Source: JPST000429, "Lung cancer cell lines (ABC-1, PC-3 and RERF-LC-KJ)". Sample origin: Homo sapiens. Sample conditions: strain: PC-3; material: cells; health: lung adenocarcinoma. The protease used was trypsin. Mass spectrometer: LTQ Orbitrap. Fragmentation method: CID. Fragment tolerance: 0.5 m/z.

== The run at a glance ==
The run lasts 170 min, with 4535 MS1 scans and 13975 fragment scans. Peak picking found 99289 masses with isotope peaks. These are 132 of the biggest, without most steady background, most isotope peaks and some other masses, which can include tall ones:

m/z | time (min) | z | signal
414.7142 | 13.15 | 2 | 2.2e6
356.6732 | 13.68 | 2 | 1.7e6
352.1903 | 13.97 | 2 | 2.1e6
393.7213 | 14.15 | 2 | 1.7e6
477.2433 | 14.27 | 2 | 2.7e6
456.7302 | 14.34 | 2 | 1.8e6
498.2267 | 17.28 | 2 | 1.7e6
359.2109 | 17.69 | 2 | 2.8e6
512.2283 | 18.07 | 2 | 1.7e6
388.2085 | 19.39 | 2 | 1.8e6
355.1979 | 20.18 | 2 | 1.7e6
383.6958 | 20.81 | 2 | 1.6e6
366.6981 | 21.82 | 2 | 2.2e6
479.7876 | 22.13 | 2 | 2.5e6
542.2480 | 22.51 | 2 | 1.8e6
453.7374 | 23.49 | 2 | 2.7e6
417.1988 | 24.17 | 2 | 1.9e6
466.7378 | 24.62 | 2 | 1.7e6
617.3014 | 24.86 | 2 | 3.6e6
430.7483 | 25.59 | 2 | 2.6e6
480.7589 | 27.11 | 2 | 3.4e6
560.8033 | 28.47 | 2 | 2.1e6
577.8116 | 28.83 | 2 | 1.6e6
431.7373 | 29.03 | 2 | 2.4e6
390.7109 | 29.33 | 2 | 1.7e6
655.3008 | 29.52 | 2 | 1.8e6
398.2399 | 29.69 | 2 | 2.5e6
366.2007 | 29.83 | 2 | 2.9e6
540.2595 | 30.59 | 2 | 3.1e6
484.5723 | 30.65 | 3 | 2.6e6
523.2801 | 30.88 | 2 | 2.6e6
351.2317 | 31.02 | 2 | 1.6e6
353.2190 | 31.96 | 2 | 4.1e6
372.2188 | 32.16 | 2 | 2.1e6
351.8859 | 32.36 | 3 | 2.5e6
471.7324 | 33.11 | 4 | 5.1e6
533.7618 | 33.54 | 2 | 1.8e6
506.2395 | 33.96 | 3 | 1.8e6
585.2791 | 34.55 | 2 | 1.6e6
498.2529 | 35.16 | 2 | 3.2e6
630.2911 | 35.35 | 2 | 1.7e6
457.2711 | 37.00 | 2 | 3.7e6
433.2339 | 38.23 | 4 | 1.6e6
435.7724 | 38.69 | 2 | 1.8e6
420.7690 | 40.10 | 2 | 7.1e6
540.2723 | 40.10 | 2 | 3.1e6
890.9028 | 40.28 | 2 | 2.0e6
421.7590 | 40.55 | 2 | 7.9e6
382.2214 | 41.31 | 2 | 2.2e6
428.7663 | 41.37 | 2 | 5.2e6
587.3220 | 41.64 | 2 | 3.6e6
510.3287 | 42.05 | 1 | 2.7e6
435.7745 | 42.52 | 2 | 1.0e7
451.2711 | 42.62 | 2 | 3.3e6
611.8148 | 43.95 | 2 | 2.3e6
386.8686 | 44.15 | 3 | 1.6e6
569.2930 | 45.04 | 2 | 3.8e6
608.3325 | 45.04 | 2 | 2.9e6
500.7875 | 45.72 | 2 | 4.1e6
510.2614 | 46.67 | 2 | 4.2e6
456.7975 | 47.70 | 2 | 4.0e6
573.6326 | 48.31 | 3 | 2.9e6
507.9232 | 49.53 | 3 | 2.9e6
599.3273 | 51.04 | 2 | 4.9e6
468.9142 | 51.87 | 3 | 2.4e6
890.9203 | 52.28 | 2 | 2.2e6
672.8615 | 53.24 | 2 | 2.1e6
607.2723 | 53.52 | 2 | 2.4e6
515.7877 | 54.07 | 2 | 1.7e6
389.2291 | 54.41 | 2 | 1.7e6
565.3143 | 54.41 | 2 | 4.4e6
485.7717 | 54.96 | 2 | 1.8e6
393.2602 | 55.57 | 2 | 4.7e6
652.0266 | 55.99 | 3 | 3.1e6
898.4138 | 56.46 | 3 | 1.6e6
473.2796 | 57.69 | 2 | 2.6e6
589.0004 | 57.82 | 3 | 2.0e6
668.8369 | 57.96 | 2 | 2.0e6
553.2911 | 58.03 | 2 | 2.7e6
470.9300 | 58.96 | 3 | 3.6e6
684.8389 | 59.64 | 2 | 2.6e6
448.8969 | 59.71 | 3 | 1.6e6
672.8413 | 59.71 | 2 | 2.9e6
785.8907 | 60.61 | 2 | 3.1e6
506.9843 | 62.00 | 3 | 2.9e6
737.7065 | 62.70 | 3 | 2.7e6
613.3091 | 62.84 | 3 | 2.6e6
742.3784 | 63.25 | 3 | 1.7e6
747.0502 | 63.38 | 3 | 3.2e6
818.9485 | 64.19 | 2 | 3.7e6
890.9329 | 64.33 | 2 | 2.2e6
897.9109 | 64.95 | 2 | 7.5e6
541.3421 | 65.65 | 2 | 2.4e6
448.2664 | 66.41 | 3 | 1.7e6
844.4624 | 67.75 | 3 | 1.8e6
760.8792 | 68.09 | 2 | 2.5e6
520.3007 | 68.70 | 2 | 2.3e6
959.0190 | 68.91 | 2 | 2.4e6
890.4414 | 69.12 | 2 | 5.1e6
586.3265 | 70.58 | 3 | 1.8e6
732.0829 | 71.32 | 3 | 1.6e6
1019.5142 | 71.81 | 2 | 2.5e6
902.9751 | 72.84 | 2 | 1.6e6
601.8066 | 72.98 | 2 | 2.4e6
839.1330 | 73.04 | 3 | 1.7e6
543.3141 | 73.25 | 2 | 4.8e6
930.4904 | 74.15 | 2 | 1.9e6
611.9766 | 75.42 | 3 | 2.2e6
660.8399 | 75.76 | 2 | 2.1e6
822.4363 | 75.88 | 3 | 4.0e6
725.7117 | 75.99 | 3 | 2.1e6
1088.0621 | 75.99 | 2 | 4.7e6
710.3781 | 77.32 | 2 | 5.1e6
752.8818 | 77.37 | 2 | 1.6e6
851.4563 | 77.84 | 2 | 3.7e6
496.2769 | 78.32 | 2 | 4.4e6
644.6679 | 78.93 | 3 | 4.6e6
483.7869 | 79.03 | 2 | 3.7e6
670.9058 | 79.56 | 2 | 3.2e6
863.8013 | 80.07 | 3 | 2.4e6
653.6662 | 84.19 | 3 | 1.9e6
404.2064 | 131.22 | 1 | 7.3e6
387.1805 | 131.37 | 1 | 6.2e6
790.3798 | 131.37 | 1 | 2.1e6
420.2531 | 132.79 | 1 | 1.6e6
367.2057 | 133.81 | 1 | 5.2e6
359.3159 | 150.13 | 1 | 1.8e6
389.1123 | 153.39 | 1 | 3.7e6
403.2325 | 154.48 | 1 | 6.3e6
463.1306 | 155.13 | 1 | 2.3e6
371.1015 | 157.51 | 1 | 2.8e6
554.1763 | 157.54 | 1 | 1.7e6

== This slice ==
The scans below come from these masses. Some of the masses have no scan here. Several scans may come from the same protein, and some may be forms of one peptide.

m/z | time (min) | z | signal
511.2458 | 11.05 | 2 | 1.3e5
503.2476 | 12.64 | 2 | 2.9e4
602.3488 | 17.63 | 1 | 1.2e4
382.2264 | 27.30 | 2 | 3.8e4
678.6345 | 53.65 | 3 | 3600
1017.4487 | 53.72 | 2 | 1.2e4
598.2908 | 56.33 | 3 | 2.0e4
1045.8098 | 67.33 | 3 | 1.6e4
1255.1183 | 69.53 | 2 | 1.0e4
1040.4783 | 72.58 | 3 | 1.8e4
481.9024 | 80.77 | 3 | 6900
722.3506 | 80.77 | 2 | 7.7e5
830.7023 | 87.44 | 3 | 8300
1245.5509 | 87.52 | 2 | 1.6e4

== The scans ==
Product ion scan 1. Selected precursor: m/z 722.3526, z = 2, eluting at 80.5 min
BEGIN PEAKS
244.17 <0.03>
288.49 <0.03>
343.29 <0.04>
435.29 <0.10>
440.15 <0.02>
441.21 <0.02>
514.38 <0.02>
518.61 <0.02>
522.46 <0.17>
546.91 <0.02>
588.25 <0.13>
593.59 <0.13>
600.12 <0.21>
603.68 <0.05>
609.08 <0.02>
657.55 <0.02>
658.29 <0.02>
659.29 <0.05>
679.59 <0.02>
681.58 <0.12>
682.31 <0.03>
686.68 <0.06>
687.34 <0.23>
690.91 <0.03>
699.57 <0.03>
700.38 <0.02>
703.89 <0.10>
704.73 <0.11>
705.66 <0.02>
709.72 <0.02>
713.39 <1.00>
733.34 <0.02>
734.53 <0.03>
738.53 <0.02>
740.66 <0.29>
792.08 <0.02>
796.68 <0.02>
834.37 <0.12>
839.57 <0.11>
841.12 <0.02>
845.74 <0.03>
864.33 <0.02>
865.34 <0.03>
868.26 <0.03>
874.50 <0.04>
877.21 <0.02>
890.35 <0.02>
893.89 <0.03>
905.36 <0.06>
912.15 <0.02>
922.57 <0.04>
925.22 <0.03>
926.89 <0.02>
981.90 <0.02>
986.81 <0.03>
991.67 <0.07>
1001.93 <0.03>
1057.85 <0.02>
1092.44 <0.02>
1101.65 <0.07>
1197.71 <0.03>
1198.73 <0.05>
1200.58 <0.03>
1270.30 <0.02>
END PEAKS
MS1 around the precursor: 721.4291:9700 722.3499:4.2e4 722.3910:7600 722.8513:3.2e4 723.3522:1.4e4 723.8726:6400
Top candidate: QDVDM(ox)VFASFIR
P(correct): 0.99
Protein: Pyruvate kinase PKM (PKM, P14618)
Fragment annotation:
BEGIN PEAKS
244.17 <0.03> b2
288.49 <0.03> y2
343.29 <0.04> b3
435.29 <0.10> y3
440.15 <0.02> b4-H2O
441.21 <0.02> ?
514.38 <0.02> ?
518.61 <0.02> ?
522.46 <0.17> y4
546.91 <0.02> ?
588.25 <0.13> b5-NH3
593.59 <0.13> y5
600.12 <0.21> ?
603.68 <0.05> ?
609.08 <0.02> ?
657.55 <0.02> ?
658.29 <0.02> ?
659.29 <0.05> ?
679.59 <0.02> ?
681.58 <0.12> ?
682.31 <0.03> ?
686.68 <0.06> ?
687.34 <0.23> b6-NH3
690.91 <0.03> ?
699.57 <0.03> ?
700.38 <0.02> ?
703.89 <0.10> ?
704.73 <0.11> ?
705.66 <0.02> ?
709.72 <0.02> ?
713.39 <1.00> precursor-H2O^2
733.34 <0.02> ?
734.53 <0.03> ?
738.53 <0.02> ?
740.66 <0.29> y6
792.08 <0.02> ?
796.68 <0.02> ?
834.37 <0.12> b7-NH3
839.57 <0.11> y7
841.12 <0.02> ?
845.74 <0.03> ?
864.33 <0.02> ?
865.34 <0.03> ?
868.26 <0.03> ?
874.50 <0.04> ?
877.21 <0.02> ?
890.35 <0.02> ?
893.89 <0.03> ?
905.36 <0.06> b8-NH3
912.15 <0.02> ?
922.57 <0.04> b8
925.22 <0.03> ?
926.89 <0.02> ?
981.90 <0.02> ?
986.81 <0.03> y8
991.67 <0.07> b9-H2O
1001.93 <0.03> ?
1057.85 <0.02> ?
1092.44 <0.02> ?
1101.65 <0.07> y9
1197.71 <0.03> ?
1198.73 <0.05> ?
1200.58 <0.03> y10
1270.30 <0.02> ?
END PEAKS

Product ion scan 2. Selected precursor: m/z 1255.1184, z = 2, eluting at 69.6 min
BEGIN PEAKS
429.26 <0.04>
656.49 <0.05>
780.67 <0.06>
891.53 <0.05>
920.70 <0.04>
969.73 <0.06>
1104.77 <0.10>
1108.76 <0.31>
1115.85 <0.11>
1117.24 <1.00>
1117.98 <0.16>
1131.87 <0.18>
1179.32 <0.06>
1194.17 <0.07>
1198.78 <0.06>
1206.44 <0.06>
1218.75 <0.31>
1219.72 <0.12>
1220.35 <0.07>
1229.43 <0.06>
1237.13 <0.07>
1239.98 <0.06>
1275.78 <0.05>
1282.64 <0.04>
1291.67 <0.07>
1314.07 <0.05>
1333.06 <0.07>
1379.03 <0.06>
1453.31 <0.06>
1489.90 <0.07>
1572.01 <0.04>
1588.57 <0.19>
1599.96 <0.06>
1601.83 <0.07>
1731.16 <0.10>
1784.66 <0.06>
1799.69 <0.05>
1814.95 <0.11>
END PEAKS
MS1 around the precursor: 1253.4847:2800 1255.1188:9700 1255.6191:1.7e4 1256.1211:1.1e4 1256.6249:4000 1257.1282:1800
Top candidate: IYPEEM(ox)IQTGISPIDVM(ox)NSIAR
P(correct): 0.90
Protein: V-type proton ATPase subunit B, kidney isoform (ATP6V1B1, P15313)
Fragment annotation:
BEGIN PEAKS
429.26 <0.04> y4-NH3
656.49 <0.05> ?
780.67 <0.06> ?
891.53 <0.05> ?
920.70 <0.04> ?
969.73 <0.06> ?
1104.77 <0.10> b9-NH3
1108.76 <0.31> ?
1115.85 <0.11> ?
1117.24 <1.00> y20^2
1117.98 <0.16> ?
1131.87 <0.18> y10
1179.32 <0.06> ?
1194.17 <0.07> ?
1198.78 <0.06> y21^2
1206.44 <0.06> ?
1218.75 <0.31> y11
1219.72 <0.12> y11+i
1220.35 <0.07> ?
1229.43 <0.06> ?
1237.13 <0.07> ?
1239.98 <0.06> ?
1275.78 <0.05> ?
1282.64 <0.04> ?
1291.67 <0.07> b11
1314.07 <0.05> ?
1333.06 <0.07> ?
1379.03 <0.06> ?
1453.31 <0.06> ?
1489.90 <0.07> y14
1572.01 <0.04> b14-NH3
1588.57 <0.19> b14
1599.96 <0.06> y15-H2O
1601.83 <0.07> ?
1731.16 <0.10> y16
1784.66 <0.06> ?
1799.69 <0.05> ?
1814.95 <0.11> ?
END PEAKS

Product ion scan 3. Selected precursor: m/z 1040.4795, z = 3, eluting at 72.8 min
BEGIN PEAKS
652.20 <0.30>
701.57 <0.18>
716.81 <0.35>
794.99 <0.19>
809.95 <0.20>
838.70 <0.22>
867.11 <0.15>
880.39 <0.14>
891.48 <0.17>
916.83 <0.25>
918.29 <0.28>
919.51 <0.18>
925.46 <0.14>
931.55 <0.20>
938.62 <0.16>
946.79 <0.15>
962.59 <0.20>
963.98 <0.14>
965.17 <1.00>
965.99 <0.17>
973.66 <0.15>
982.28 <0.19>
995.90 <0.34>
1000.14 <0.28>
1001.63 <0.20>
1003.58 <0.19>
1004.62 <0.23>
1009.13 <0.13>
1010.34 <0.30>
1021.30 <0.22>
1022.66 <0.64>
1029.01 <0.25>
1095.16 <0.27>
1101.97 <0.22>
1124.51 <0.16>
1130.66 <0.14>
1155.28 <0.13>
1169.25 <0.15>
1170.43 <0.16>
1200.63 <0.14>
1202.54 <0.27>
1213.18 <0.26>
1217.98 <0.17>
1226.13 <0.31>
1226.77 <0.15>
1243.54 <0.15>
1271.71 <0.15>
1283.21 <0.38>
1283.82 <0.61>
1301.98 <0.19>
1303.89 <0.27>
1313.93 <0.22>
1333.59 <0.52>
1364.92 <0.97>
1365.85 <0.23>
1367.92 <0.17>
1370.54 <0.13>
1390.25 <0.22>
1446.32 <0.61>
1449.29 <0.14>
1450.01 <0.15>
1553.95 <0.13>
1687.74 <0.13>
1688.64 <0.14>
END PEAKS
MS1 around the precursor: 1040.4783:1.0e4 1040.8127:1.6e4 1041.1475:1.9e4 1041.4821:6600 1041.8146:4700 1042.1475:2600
Top candidate: DIYYNNMEEVC[+71.0371]GGEKPYLSPDILEEK
P(correct): 0.90
Protein: Atlastin-3 (ATL3, Q6DD88)
Fragment annotation:
BEGIN PEAKS
652.20 <0.30> b5-NH3 or y11^2
701.57 <0.18> ?
716.81 <0.35> y12^2
794.99 <0.19> ?
809.95 <0.20> ?
838.70 <0.22> ?
867.11 <0.15> ?
880.39 <0.14> ?
891.48 <0.17> ?
916.83 <0.25> ?
918.29 <0.28> ?
919.51 <0.18> ?
925.46 <0.14> ?
931.55 <0.20> ?
938.62 <0.16> ?
946.79 <0.15> ?
962.59 <0.20> ?
963.98 <0.14> ?
965.17 <1.00> ?
965.99 <0.17> ?
973.66 <0.15> ?
982.28 <0.19> ?
995.90 <0.34> ?
1000.14 <0.28> ?
1001.63 <0.20> ?
1003.58 <0.19> ?
1004.62 <0.23> ?
1009.13 <0.13> ?
1010.34 <0.30> ?
1021.30 <0.22> ?
1022.66 <0.64> ?
1029.01 <0.25> ?
1095.16 <0.27> ?
1101.97 <0.22> ?
1124.51 <0.16> ?
1130.66 <0.14> ?
1155.28 <0.13> ?
1169.25 <0.15> y20^2
1170.43 <0.16> ?
1200.63 <0.14> ?
1202.54 <0.27> ?
1213.18 <0.26> ?
1217.98 <0.17> ?
1226.13 <0.31> y21^2
1226.77 <0.15> ?
1243.54 <0.15> a10
1271.71 <0.15> b10
1283.21 <0.38> y22^2
1283.82 <0.61> ?
1301.98 <0.19> b22^2
1303.89 <0.27> y11
1313.93 <0.22> ?
1333.59 <0.52> ?
1364.92 <0.97> y23^2
1365.85 <0.23> ?
1367.92 <0.17> ?
1370.54 <0.13> ?
1390.25 <0.22> ?
1446.32 <0.61> y24^2
1449.29 <0.14> ?
1450.01 <0.15> ?
1553.95 <0.13> ?
1687.74 <0.13> ?
1688.64 <0.14> ?
END PEAKS

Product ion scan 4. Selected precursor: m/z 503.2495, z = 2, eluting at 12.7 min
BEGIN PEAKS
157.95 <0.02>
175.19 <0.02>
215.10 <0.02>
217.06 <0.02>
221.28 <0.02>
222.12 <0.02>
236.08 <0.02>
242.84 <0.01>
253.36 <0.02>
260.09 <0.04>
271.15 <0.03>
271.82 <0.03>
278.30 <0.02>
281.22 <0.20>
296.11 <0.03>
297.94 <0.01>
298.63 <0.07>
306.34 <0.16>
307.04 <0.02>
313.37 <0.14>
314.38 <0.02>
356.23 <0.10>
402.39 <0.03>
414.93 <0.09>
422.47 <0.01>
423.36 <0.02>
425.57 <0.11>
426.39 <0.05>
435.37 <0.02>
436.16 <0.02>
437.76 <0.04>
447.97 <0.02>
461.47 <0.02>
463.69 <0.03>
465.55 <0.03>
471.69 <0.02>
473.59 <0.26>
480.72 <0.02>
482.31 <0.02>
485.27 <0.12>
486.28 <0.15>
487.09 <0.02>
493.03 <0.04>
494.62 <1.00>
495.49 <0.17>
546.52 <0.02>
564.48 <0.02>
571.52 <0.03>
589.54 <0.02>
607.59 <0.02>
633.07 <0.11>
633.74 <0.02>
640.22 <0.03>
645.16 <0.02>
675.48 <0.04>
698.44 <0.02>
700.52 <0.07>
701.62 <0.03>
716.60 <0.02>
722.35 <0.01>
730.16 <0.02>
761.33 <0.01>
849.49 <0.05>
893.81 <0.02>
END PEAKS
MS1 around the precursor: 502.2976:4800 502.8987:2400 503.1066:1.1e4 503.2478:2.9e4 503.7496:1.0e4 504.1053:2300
Top candidate: RREEEMR
P(correct): 0.95
Protein: Non-POU domain-containing octamer-binding protein (NONO, Q15233)
Fragment annotation:
BEGIN PEAKS
157.95 <0.02> ?
175.19 <0.02> ?
215.10 <0.02> ?
217.06 <0.02> ?
221.28 <0.02> ?
222.12 <0.02> ?
236.08 <0.02> ?
242.84 <0.01> ?
253.36 <0.02> ?
260.09 <0.04> ?
271.15 <0.03> ?
271.82 <0.03> ?
278.30 <0.02> ?
281.22 <0.20> ?
296.11 <0.03> ?
297.94 <0.01> ?
298.63 <0.07> ?
306.34 <0.16> y2
307.04 <0.02> ?
313.37 <0.14> b2
314.38 <0.02> ?
356.23 <0.10> ?
402.39 <0.03> ?
414.93 <0.09> ?
422.47 <0.01> ?
423.36 <0.02> ?
425.57 <0.11> y6^2
426.39 <0.05> ?
435.37 <0.02> ?
436.16 <0.02> ?
437.76 <0.04> ?
447.97 <0.02> ?
461.47 <0.02> ?
463.69 <0.03> ?
465.55 <0.03> ?
471.69 <0.02> ?
473.59 <0.26> ?
480.72 <0.02> ?
482.31 <0.02> ?
485.27 <0.12> ?
486.28 <0.15> ?
487.09 <0.02> ?
493.03 <0.04> ?
494.62 <1.00> precursor-H2O^2
495.49 <0.17> ?
546.52 <0.02> ?
564.48 <0.02> ?
571.52 <0.03> b4
589.54 <0.02> ?
607.59 <0.02> ?
633.07 <0.11> ?
633.74 <0.02> ?
640.22 <0.03> ?
645.16 <0.02> ?
675.48 <0.04> y5-H2O
698.44 <0.02> ?
700.52 <0.07> b5
701.62 <0.03> b5+i
716.60 <0.02> ?
722.35 <0.01> ?
730.16 <0.02> ?
761.33 <0.01> ?
849.49 <0.05> y6
893.81 <0.02> ?
END PEAKS

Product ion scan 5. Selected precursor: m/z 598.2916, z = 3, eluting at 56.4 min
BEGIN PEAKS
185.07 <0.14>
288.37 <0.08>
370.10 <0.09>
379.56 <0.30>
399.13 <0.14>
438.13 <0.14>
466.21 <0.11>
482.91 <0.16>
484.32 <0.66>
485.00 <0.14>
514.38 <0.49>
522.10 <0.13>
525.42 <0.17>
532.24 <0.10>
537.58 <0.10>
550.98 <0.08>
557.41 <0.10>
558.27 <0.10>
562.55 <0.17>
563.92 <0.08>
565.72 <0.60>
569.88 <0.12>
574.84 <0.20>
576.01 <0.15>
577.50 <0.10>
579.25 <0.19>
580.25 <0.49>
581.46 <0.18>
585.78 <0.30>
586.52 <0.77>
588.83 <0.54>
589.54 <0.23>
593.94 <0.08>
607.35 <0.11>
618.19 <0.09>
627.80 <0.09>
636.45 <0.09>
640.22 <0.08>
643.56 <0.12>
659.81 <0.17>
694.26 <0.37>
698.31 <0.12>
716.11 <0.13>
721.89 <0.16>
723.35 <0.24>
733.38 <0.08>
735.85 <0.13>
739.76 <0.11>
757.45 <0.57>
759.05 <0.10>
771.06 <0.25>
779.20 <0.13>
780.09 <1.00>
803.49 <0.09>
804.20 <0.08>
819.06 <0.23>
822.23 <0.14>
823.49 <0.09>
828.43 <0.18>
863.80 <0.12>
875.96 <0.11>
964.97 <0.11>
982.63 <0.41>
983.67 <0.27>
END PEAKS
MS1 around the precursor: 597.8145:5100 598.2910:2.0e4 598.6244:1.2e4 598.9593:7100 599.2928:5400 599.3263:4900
Top candidate: no peptide assigned

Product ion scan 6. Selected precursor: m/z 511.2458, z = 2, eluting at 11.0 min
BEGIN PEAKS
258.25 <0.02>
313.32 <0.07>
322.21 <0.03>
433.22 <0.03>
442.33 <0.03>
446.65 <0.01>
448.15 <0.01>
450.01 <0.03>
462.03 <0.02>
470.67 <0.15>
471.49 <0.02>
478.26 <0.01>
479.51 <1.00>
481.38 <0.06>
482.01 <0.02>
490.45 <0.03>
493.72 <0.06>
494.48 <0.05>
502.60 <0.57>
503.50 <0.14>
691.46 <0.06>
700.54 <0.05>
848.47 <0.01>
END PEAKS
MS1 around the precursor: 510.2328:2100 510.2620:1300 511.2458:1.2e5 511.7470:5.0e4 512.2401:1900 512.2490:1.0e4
Relative to scan 4, the neutral mass is about 15.99 Da heavier. The peaks in common include scan 4's b2 and b5. Shifted by that mass: scan 4's y2 to 322.21.
Top candidate: RREEEM(ox)R
P(correct): 0.98
Protein: Non-POU domain-containing octamer-binding protein (NONO, Q15233)
Fragment annotation:
BEGIN PEAKS
258.25 <0.02> ?
313.32 <0.07> b2
322.21 <0.03> y2
433.22 <0.03> ?
442.33 <0.03> b3
446.65 <0.01> ?
448.15 <0.01> ?
450.01 <0.03> ?
462.03 <0.02> ?
470.67 <0.15> ?
471.49 <0.02> ?
478.26 <0.01> ?
479.51 <1.00> ?
481.38 <0.06> ?
482.01 <0.02> ?
490.45 <0.03> ?
493.72 <0.06> ?
494.48 <0.05> ?
502.60 <0.57> precursor-H2O^2
503.50 <0.14> ?
691.46 <0.06> y5-H2O
700.54 <0.05> b5
848.47 <0.01> ?
END PEAKS

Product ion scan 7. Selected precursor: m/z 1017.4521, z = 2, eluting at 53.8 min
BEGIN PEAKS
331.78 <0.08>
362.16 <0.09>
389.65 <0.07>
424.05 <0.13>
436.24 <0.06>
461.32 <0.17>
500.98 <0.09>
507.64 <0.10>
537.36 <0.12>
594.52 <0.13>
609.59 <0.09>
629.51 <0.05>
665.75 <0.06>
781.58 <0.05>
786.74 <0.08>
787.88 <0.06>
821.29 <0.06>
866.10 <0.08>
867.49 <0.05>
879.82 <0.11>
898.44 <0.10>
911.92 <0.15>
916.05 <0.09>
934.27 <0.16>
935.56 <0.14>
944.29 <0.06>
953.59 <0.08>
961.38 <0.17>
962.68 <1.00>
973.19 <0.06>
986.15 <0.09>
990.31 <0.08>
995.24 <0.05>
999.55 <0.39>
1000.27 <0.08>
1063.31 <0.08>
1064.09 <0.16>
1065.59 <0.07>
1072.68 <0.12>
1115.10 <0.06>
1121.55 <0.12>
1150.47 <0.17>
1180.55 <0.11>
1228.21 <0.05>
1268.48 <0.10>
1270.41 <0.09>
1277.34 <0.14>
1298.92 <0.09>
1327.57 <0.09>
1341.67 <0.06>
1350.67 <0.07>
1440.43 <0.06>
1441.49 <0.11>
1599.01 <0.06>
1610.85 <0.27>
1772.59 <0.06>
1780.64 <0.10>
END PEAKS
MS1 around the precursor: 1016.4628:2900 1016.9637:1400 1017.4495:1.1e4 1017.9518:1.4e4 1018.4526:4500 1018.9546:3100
Top candidate: EM[+15.9949]FPYEASTPTGISASC[+71.0371]R
P(correct): 0.90
Protein: Lamina-associated polypeptide 2, isoforms beta/gamma (TMPO, P42167)
Fragment annotation:
BEGIN PEAKS
331.78 <0.08> ?
362.16 <0.09> ?
389.65 <0.07> ?
424.05 <0.13> b3
436.24 <0.06> y3
461.32 <0.17> ?
500.98 <0.09> ?
507.64 <0.10> y4
537.36 <0.12> ?
594.52 <0.13> y5
609.59 <0.09> ?
629.51 <0.05> ?
665.75 <0.06> ?
781.58 <0.05> ?
786.74 <0.08> ?
787.88 <0.06> ?
821.29 <0.06> ?
866.10 <0.08> ?
867.49 <0.05> b7-NH3
879.82 <0.11> y16^2
898.44 <0.10> ?
911.92 <0.15> ?
916.05 <0.09> ?
934.27 <0.16> ?
935.56 <0.14> ?
944.29 <0.06> y17-H2O^2
953.59 <0.08> b8-H2O
961.38 <0.17> ?
962.68 <1.00> y9
973.19 <0.06> ?
986.15 <0.09> ?
990.31 <0.08> ?
995.24 <0.05> ?
999.55 <0.39> ?
1000.27 <0.08> ?
1063.31 <0.08> ?
1064.09 <0.16> ?
1065.59 <0.07> ?
1072.68 <0.12> b9
1115.10 <0.06> ?
1121.55 <0.12> ?
1150.47 <0.17> y11
1180.55 <0.11> ?
1228.21 <0.05> ?
1268.48 <0.10> ?
1270.41 <0.09> ?
1277.34 <0.14> ?
1298.92 <0.09> ?
1327.57 <0.09> b12
1341.67 <0.06> ?
1350.67 <0.07> y13
1440.43 <0.06> ?
1441.49 <0.11> ?
1599.01 <0.06> b15
1610.85 <0.27> y15
1772.59 <0.06> ?
1780.64 <0.10> ?
END PEAKS

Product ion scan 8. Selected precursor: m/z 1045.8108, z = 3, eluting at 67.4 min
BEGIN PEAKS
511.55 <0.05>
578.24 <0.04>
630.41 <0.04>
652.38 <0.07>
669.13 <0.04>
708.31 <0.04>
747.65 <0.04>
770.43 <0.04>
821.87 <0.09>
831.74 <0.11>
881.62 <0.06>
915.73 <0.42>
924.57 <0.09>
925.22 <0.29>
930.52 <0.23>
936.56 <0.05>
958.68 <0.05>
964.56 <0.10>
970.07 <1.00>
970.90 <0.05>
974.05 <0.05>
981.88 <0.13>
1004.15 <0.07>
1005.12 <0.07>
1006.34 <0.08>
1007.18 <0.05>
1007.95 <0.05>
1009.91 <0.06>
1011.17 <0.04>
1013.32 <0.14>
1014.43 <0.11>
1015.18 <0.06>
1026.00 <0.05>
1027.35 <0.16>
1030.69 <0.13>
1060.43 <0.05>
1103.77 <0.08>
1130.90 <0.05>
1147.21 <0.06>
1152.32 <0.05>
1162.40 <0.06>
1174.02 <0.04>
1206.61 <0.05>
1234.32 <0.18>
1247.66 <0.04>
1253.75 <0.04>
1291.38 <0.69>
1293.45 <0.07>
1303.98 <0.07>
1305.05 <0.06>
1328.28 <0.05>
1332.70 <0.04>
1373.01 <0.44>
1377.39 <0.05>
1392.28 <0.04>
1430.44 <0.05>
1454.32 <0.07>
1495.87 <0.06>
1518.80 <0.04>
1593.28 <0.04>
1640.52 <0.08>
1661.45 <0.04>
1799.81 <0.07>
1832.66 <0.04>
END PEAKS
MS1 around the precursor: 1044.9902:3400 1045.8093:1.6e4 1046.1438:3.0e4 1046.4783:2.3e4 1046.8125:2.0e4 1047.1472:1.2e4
Compared with scan 3, the neutral mass is about 15.99 Da heavier. Recurring here: that scan's y11. Moved by the same mass, divided by the ion's charge: that scan's y21^2 to 1234.32, y22^2 to 1291.38, y23^2 to 1373.01, y24^2 to 1454.32.
Top candidate: DIYYNNM[+15.9949]EEVC[+71.0371]GGEKPYLSPDILEEK
P(correct): 0.90
Protein: Atlastin-3 (ATL3, Q6DD88)
Fragment annotation:
BEGIN PEAKS
511.55 <0.05> ?
578.24 <0.04> ?
630.41 <0.04> ?
652.38 <0.07> ?
669.13 <0.04> ?
708.31 <0.04> ?
747.65 <0.04> ?
770.43 <0.04> ?
821.87 <0.09> ?
831.74 <0.11> ?
881.62 <0.06> ?
915.73 <0.42> y23^3
924.57 <0.09> ?
925.22 <0.29> y16^2
930.52 <0.23> y8 or b7
936.56 <0.05> ?
958.68 <0.05> ?
964.56 <0.10> ?
970.07 <1.00> y24^3
970.90 <0.05> ?
974.05 <0.05> ?
981.88 <0.13> ?
1004.15 <0.07> ?
1005.12 <0.07> ?
1006.34 <0.08> ?
1007.18 <0.05> ?
1007.95 <0.05> ?
1009.91 <0.06> ?
1011.17 <0.04> ?
1013.32 <0.14> ?
1014.43 <0.11> ?
1015.18 <0.06> ?
1026.00 <0.05> ?
1027.35 <0.16> ?
1030.69 <0.13> ?
1060.43 <0.05> ?
1103.77 <0.08> b18^2 or y19^2
1130.90 <0.05> ?
1147.21 <0.06> b19^2
1152.32 <0.05> ?
1162.40 <0.06> ?
1174.02 <0.04> ?
1206.61 <0.05> y10
1234.32 <0.18> y21^2
1247.66 <0.04> ?
1253.75 <0.04> ?
1291.38 <0.69> y22^2
1293.45 <0.07> ?
1303.98 <0.07> y11
1305.05 <0.06> y11+i
1328.28 <0.05> ?
1332.70 <0.04> ?
1373.01 <0.44> y23^2
1377.39 <0.05> ?
1392.28 <0.04> ?
1430.44 <0.05> ?
1454.32 <0.07> y24^2
1495.87 <0.06> ?
1518.80 <0.04> b12
1593.28 <0.04> ?
1640.52 <0.08> ?
1661.45 <0.04> ?
1799.81 <0.07> ?
1832.66 <0.04> b15
END PEAKS

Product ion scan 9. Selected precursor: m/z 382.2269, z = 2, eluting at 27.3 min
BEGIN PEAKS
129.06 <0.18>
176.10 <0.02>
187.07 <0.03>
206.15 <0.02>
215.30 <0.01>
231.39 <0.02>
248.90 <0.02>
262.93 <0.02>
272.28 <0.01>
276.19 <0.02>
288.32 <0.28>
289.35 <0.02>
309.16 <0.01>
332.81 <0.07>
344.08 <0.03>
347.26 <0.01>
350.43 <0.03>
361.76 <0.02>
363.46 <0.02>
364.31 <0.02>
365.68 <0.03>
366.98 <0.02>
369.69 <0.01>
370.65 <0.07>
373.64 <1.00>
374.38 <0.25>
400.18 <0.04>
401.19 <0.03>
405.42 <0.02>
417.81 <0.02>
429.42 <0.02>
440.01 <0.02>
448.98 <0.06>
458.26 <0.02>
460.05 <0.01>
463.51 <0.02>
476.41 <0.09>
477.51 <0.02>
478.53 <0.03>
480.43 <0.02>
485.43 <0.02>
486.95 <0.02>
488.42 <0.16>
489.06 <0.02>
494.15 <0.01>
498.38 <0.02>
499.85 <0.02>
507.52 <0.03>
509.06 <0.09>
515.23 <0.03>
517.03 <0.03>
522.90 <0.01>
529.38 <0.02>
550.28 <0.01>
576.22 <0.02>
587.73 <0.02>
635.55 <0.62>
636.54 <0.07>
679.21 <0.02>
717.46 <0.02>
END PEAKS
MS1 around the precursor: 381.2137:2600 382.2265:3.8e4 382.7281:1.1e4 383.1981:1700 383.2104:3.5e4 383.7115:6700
Top candidate: AGSFLIR
P(correct): 0.55
Protein: Tyrosine-protein kinase Blk (BLK, P51451), if the peptide is right
Fragment annotation:
BEGIN PEAKS
129.06 <0.18> b2
176.10 <0.02> ?
187.07 <0.03> ?
206.15 <0.02> ?
215.30 <0.01> ?
231.39 <0.02> ?
248.90 <0.02> ?
262.93 <0.02> ?
272.28 <0.01> ?
276.19 <0.02> ?
288.32 <0.28> y2
289.35 <0.02> ?
309.16 <0.01> ?
332.81 <0.07> ?
344.08 <0.03> ?
347.26 <0.01> ?
350.43 <0.03> ?
361.76 <0.02> ?
363.46 <0.02> ?
364.31 <0.02> ?
365.68 <0.03> ?
366.98 <0.02> ?
369.69 <0.01> ?
370.65 <0.07> ?
373.64 <1.00> precursor-H2O^2
374.38 <0.25> ?
400.18 <0.04> ?
401.19 <0.03> ?
405.42 <0.02> ?
417.81 <0.02> ?
429.42 <0.02> ?
440.01 <0.02> ?
448.98 <0.06> ?
458.26 <0.02> b5-H2O
460.05 <0.01> ?
463.51 <0.02> ?
476.41 <0.09> b5
477.51 <0.02> b5+i
478.53 <0.03> ?
480.43 <0.02> ?
485.43 <0.02> ?
486.95 <0.02> ?
488.42 <0.16> ?
489.06 <0.02> ?
494.15 <0.01> ?
498.38 <0.02> ?
499.85 <0.02> ?
507.52 <0.03> ?
509.06 <0.09> ?
515.23 <0.03> ?
517.03 <0.03> ?
522.90 <0.01> ?
529.38 <0.02> ?
550.28 <0.01> ?
576.22 <0.02> ?
587.73 <0.02> ?
635.55 <0.62> y5
636.54 <0.07> y5+i
679.21 <0.02> ?
717.46 <0.02> ?
END PEAKS

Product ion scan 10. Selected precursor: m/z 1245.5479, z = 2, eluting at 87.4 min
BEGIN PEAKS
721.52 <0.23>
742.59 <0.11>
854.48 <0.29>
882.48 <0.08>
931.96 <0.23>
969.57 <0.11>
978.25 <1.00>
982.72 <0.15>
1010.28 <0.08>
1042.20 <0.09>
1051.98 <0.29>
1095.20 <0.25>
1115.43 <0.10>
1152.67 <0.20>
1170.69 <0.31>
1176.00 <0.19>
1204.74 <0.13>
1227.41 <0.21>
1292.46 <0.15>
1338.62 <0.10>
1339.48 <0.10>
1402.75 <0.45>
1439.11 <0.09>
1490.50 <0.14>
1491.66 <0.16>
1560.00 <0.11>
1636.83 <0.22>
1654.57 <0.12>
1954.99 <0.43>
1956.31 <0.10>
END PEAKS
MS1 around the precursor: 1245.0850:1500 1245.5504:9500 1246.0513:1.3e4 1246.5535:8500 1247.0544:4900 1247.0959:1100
Top candidate: DWSFPYEYSYGLQGGM(ox)AFLDK
P(correct): 0.90
Protein: Atlastin-3 (ATL3, Q6DD88)
Fragment annotation:
BEGIN PEAKS
721.52 <0.23> ?
742.59 <0.11> ?
854.48 <0.29> y8
882.48 <0.08> ?
931.96 <0.23> ?
969.57 <0.11> ?
978.25 <1.00> y17^2
982.72 <0.15> y9
1010.28 <0.08> ?
1042.20 <0.09> ?
1051.98 <0.29> y18^2
1095.20 <0.25> y19^2
1115.43 <0.10> ?
1152.67 <0.20> y11
1170.69 <0.31> ?
1176.00 <0.19> ?
1204.74 <0.13> ?
1227.41 <0.21> ?
1292.46 <0.15> ?
1338.62 <0.10> b10
1339.48 <0.10> b10+i
1402.75 <0.45> y13
1439.11 <0.09> ?
1490.50 <0.14> ?
1491.66 <0.16> ?
1560.00 <0.11> ?
1636.83 <0.22> b13
1654.57 <0.12> ?
1954.99 <0.43> y17
1956.31 <0.10> ?
END PEAKS

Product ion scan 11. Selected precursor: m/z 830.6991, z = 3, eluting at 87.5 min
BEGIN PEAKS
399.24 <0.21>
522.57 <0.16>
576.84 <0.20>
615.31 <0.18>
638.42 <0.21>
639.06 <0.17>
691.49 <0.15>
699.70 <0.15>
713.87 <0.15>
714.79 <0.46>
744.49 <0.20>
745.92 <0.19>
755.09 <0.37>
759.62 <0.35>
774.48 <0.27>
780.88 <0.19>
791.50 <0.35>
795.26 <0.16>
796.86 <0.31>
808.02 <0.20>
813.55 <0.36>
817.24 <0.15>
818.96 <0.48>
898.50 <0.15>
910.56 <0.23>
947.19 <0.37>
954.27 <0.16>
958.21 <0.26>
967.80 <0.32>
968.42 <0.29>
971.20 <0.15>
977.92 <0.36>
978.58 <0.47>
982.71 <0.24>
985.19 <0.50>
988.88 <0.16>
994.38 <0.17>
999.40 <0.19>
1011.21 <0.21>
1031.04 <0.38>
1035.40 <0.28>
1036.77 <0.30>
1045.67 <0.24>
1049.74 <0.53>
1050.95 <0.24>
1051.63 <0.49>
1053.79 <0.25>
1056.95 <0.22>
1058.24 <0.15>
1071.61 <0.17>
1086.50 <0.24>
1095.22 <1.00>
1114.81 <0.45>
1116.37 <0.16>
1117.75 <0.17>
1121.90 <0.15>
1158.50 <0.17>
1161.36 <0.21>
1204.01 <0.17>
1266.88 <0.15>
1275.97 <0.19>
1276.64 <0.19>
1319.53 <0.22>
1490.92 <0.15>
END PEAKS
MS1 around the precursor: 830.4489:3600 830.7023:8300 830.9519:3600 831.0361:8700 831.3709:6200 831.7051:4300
The same neutral mass as scan 10, at another charge and at about the same time. Shared peaks include scan 10's y9, y17^2, y18^2 and y19^2.
Top candidate: DWSFPYEYSYGLQGGM(ox)AFLDK
P(correct): 0.90
Protein: Atlastin-3 (ATL3, Q6DD88)
Fragment annotation:
BEGIN PEAKS
399.24 <0.21> ?
522.57 <0.16> ?
576.84 <0.20> y11^2
615.31 <0.18> b5-H2O
638.42 <0.21> ?
639.06 <0.17> ?
691.49 <0.15> ?
699.70 <0.15> ?
713.87 <0.15> ?
714.79 <0.46> ?
744.49 <0.20> ?
745.92 <0.19> b12-H2O^2
755.09 <0.37> b12^2
759.62 <0.35> ?
774.48 <0.27> y14-H2O^2
780.88 <0.19> ?
791.50 <0.35> ?
795.26 <0.16> ?
796.86 <0.31> ?
808.02 <0.20> ?
813.55 <0.36> ?
817.24 <0.15> ?
818.96 <0.48> b13^2
898.50 <0.15> ?
910.56 <0.23> ?
947.19 <0.37> ?
954.27 <0.16> ?
958.21 <0.26> ?
967.80 <0.32> ?
968.42 <0.29> ?
971.20 <0.15> ?
977.92 <0.36> y17^2
978.58 <0.47> ?
982.71 <0.24> y9
985.19 <0.50> b17^2
988.88 <0.16> ?
994.38 <0.17> ?
999.40 <0.19> ?
1011.21 <0.21> ?
1031.04 <0.38> ?
1035.40 <0.28> ?
1036.77 <0.30> ?
1045.67 <0.24> ?
1049.74 <0.53> b18-H2O^2
1050.95 <0.24> ?
1051.63 <0.49> y18^2
1053.79 <0.25> ?
1056.95 <0.22> ?
1058.24 <0.15> ?
1071.61 <0.17> ?
1086.50 <0.24> ?
1095.22 <1.00> y19^2
1114.81 <0.45> b19^2
1116.37 <0.16> ?
1117.75 <0.17> ?
1121.90 <0.15> ?
1158.50 <0.17> ?
1161.36 <0.21> ?
1204.01 <0.17> ?
1266.88 <0.15> ?
1275.97 <0.19> ?
1276.64 <0.19> ?
1319.53 <0.22> ?
1490.92 <0.15> ?
END PEAKS

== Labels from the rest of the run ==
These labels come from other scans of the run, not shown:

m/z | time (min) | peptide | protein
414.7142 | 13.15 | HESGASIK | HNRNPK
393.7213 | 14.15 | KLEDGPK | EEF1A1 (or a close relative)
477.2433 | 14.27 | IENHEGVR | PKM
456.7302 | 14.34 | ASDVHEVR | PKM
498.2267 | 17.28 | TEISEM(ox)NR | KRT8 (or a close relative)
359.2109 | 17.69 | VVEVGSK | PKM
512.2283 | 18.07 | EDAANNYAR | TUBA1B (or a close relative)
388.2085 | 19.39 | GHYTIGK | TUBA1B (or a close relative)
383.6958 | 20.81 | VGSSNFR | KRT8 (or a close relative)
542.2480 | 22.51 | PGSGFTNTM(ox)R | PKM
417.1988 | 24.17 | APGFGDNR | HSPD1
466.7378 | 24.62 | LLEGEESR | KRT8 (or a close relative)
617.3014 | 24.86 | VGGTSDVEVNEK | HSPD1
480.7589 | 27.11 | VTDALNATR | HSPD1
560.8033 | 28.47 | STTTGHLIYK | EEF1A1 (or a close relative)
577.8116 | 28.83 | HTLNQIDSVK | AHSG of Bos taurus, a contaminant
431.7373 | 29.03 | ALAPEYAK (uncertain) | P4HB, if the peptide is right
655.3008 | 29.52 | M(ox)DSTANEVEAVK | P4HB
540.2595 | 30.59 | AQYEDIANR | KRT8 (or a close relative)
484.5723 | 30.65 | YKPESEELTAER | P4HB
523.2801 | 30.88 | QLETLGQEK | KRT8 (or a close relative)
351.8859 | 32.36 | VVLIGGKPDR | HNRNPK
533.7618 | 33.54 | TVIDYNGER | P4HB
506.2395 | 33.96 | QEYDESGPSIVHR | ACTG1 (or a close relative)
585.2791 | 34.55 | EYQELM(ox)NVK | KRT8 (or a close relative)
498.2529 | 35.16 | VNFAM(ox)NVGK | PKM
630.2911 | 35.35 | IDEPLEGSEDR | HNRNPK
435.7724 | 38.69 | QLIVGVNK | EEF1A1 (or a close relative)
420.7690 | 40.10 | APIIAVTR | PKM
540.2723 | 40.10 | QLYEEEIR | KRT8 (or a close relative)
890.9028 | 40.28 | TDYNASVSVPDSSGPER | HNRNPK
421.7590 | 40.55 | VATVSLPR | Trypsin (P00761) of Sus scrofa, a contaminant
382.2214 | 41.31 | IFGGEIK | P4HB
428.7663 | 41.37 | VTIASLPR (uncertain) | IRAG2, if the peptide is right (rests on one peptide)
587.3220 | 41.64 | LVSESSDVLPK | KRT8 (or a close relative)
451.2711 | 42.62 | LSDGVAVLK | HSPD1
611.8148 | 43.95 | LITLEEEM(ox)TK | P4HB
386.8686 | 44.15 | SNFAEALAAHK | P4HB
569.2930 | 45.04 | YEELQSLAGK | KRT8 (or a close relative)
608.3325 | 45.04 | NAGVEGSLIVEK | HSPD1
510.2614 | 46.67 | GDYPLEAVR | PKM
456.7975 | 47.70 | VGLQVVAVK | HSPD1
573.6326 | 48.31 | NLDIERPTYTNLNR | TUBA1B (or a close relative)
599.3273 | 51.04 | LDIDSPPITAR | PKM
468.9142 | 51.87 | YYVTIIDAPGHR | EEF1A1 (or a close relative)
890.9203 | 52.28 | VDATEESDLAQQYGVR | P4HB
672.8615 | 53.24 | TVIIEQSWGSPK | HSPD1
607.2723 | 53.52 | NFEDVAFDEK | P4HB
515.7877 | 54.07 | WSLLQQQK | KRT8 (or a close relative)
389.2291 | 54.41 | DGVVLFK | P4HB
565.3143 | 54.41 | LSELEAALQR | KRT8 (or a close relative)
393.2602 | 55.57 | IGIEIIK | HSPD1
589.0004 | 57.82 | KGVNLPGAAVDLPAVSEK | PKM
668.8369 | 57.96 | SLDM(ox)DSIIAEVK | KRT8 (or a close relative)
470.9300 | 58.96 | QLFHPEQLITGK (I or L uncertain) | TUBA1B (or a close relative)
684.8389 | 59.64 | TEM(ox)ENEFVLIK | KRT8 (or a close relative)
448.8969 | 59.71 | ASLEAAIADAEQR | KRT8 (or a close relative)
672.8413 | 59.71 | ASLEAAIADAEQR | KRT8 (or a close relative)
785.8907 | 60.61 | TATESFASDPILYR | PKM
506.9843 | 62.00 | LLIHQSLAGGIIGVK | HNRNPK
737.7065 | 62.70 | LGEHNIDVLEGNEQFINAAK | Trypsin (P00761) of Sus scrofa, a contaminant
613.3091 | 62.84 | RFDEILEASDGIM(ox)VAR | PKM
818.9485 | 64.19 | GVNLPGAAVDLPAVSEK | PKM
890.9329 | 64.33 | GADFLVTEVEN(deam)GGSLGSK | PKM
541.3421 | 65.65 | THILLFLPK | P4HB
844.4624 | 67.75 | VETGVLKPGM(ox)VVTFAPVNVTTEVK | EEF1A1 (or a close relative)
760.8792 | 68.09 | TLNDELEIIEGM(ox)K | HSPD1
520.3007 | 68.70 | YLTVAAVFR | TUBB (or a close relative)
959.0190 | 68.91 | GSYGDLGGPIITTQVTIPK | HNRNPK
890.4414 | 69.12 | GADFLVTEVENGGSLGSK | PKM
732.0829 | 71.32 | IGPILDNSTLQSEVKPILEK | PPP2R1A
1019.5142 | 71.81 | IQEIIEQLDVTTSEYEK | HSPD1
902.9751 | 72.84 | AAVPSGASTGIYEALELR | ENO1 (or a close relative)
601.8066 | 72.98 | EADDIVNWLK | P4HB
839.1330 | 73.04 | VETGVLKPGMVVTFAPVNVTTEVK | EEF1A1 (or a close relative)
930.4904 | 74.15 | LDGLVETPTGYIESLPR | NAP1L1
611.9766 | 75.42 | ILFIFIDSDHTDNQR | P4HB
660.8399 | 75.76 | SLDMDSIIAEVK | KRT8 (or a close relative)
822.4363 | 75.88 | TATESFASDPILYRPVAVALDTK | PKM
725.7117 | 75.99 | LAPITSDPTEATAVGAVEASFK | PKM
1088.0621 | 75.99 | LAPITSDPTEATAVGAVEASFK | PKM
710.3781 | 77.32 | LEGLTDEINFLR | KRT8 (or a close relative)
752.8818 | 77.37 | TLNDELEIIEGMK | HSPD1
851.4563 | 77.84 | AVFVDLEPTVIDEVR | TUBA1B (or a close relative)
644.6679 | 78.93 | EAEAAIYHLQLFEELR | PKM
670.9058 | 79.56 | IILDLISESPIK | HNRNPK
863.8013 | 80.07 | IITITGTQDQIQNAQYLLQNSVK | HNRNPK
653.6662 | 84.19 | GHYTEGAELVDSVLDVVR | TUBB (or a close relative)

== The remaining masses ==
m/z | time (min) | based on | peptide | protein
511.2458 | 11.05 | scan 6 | RREEEM(ox)R | NONO
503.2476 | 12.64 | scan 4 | RREEEMR | NONO
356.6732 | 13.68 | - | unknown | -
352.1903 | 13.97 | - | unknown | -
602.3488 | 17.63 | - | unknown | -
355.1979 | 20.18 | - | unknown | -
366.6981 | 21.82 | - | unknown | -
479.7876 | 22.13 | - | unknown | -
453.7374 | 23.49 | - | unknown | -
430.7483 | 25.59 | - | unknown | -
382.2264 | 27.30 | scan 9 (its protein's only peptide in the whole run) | AGSFLIR (uncertain) | BLK, if the peptide is right (rests on one peptide)
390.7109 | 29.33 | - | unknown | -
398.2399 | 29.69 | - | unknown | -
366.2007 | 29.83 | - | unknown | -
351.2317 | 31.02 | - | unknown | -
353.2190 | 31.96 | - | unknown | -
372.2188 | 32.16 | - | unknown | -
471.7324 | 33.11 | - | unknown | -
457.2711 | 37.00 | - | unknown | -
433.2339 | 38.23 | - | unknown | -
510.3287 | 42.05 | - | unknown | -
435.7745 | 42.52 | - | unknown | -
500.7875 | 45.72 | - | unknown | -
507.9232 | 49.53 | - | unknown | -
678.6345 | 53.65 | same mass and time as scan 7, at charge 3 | EM[+15.9949]FPYEASTPTGISASC[+71.0371]R | TMPO
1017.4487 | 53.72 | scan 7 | EM[+15.9949]FPYEASTPTGISASC[+71.0371]R | TMPO
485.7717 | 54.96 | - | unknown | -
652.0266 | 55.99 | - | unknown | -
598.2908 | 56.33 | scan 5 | unknown | -
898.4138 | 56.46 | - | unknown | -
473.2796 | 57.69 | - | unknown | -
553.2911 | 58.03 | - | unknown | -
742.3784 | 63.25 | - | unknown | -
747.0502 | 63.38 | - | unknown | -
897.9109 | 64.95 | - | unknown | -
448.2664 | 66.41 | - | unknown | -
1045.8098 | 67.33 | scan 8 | DIYYNNM[+15.9949]EEVC[+71.0371]GGEKPYLSPDILEEK | ATL3
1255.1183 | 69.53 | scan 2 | IYPEEM(ox)IQTGISPIDVM(ox)NSIAR | ATP6V1B1
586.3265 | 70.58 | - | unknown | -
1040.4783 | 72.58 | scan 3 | DIYYNNMEEVC[+71.0371]GGEKPYLSPDILEEK | ATL3
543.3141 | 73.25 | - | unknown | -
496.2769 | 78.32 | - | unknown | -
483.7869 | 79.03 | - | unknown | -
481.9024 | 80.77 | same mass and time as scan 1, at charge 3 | QDVDM(ox)VFASFIR | PKM
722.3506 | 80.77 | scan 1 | QDVDM(ox)VFASFIR | PKM
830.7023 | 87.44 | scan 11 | DWSFPYEYSYGLQGGM(ox)AFLDK | ATL3
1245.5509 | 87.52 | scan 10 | DWSFPYEYSYGLQGGM(ox)AFLDK | ATL3
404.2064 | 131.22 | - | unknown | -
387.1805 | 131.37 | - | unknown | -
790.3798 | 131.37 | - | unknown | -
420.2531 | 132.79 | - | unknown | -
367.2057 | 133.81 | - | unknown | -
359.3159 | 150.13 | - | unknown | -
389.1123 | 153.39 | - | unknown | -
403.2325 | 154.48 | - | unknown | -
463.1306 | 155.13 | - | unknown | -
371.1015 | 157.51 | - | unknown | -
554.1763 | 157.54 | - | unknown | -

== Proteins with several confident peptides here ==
- Scans 3, 8, 10 and 11: 2 peptides of Atlastin-3 (ATL3, Q6DD88). These scans cover residues 214-234 and 361-386 of its 541 residues.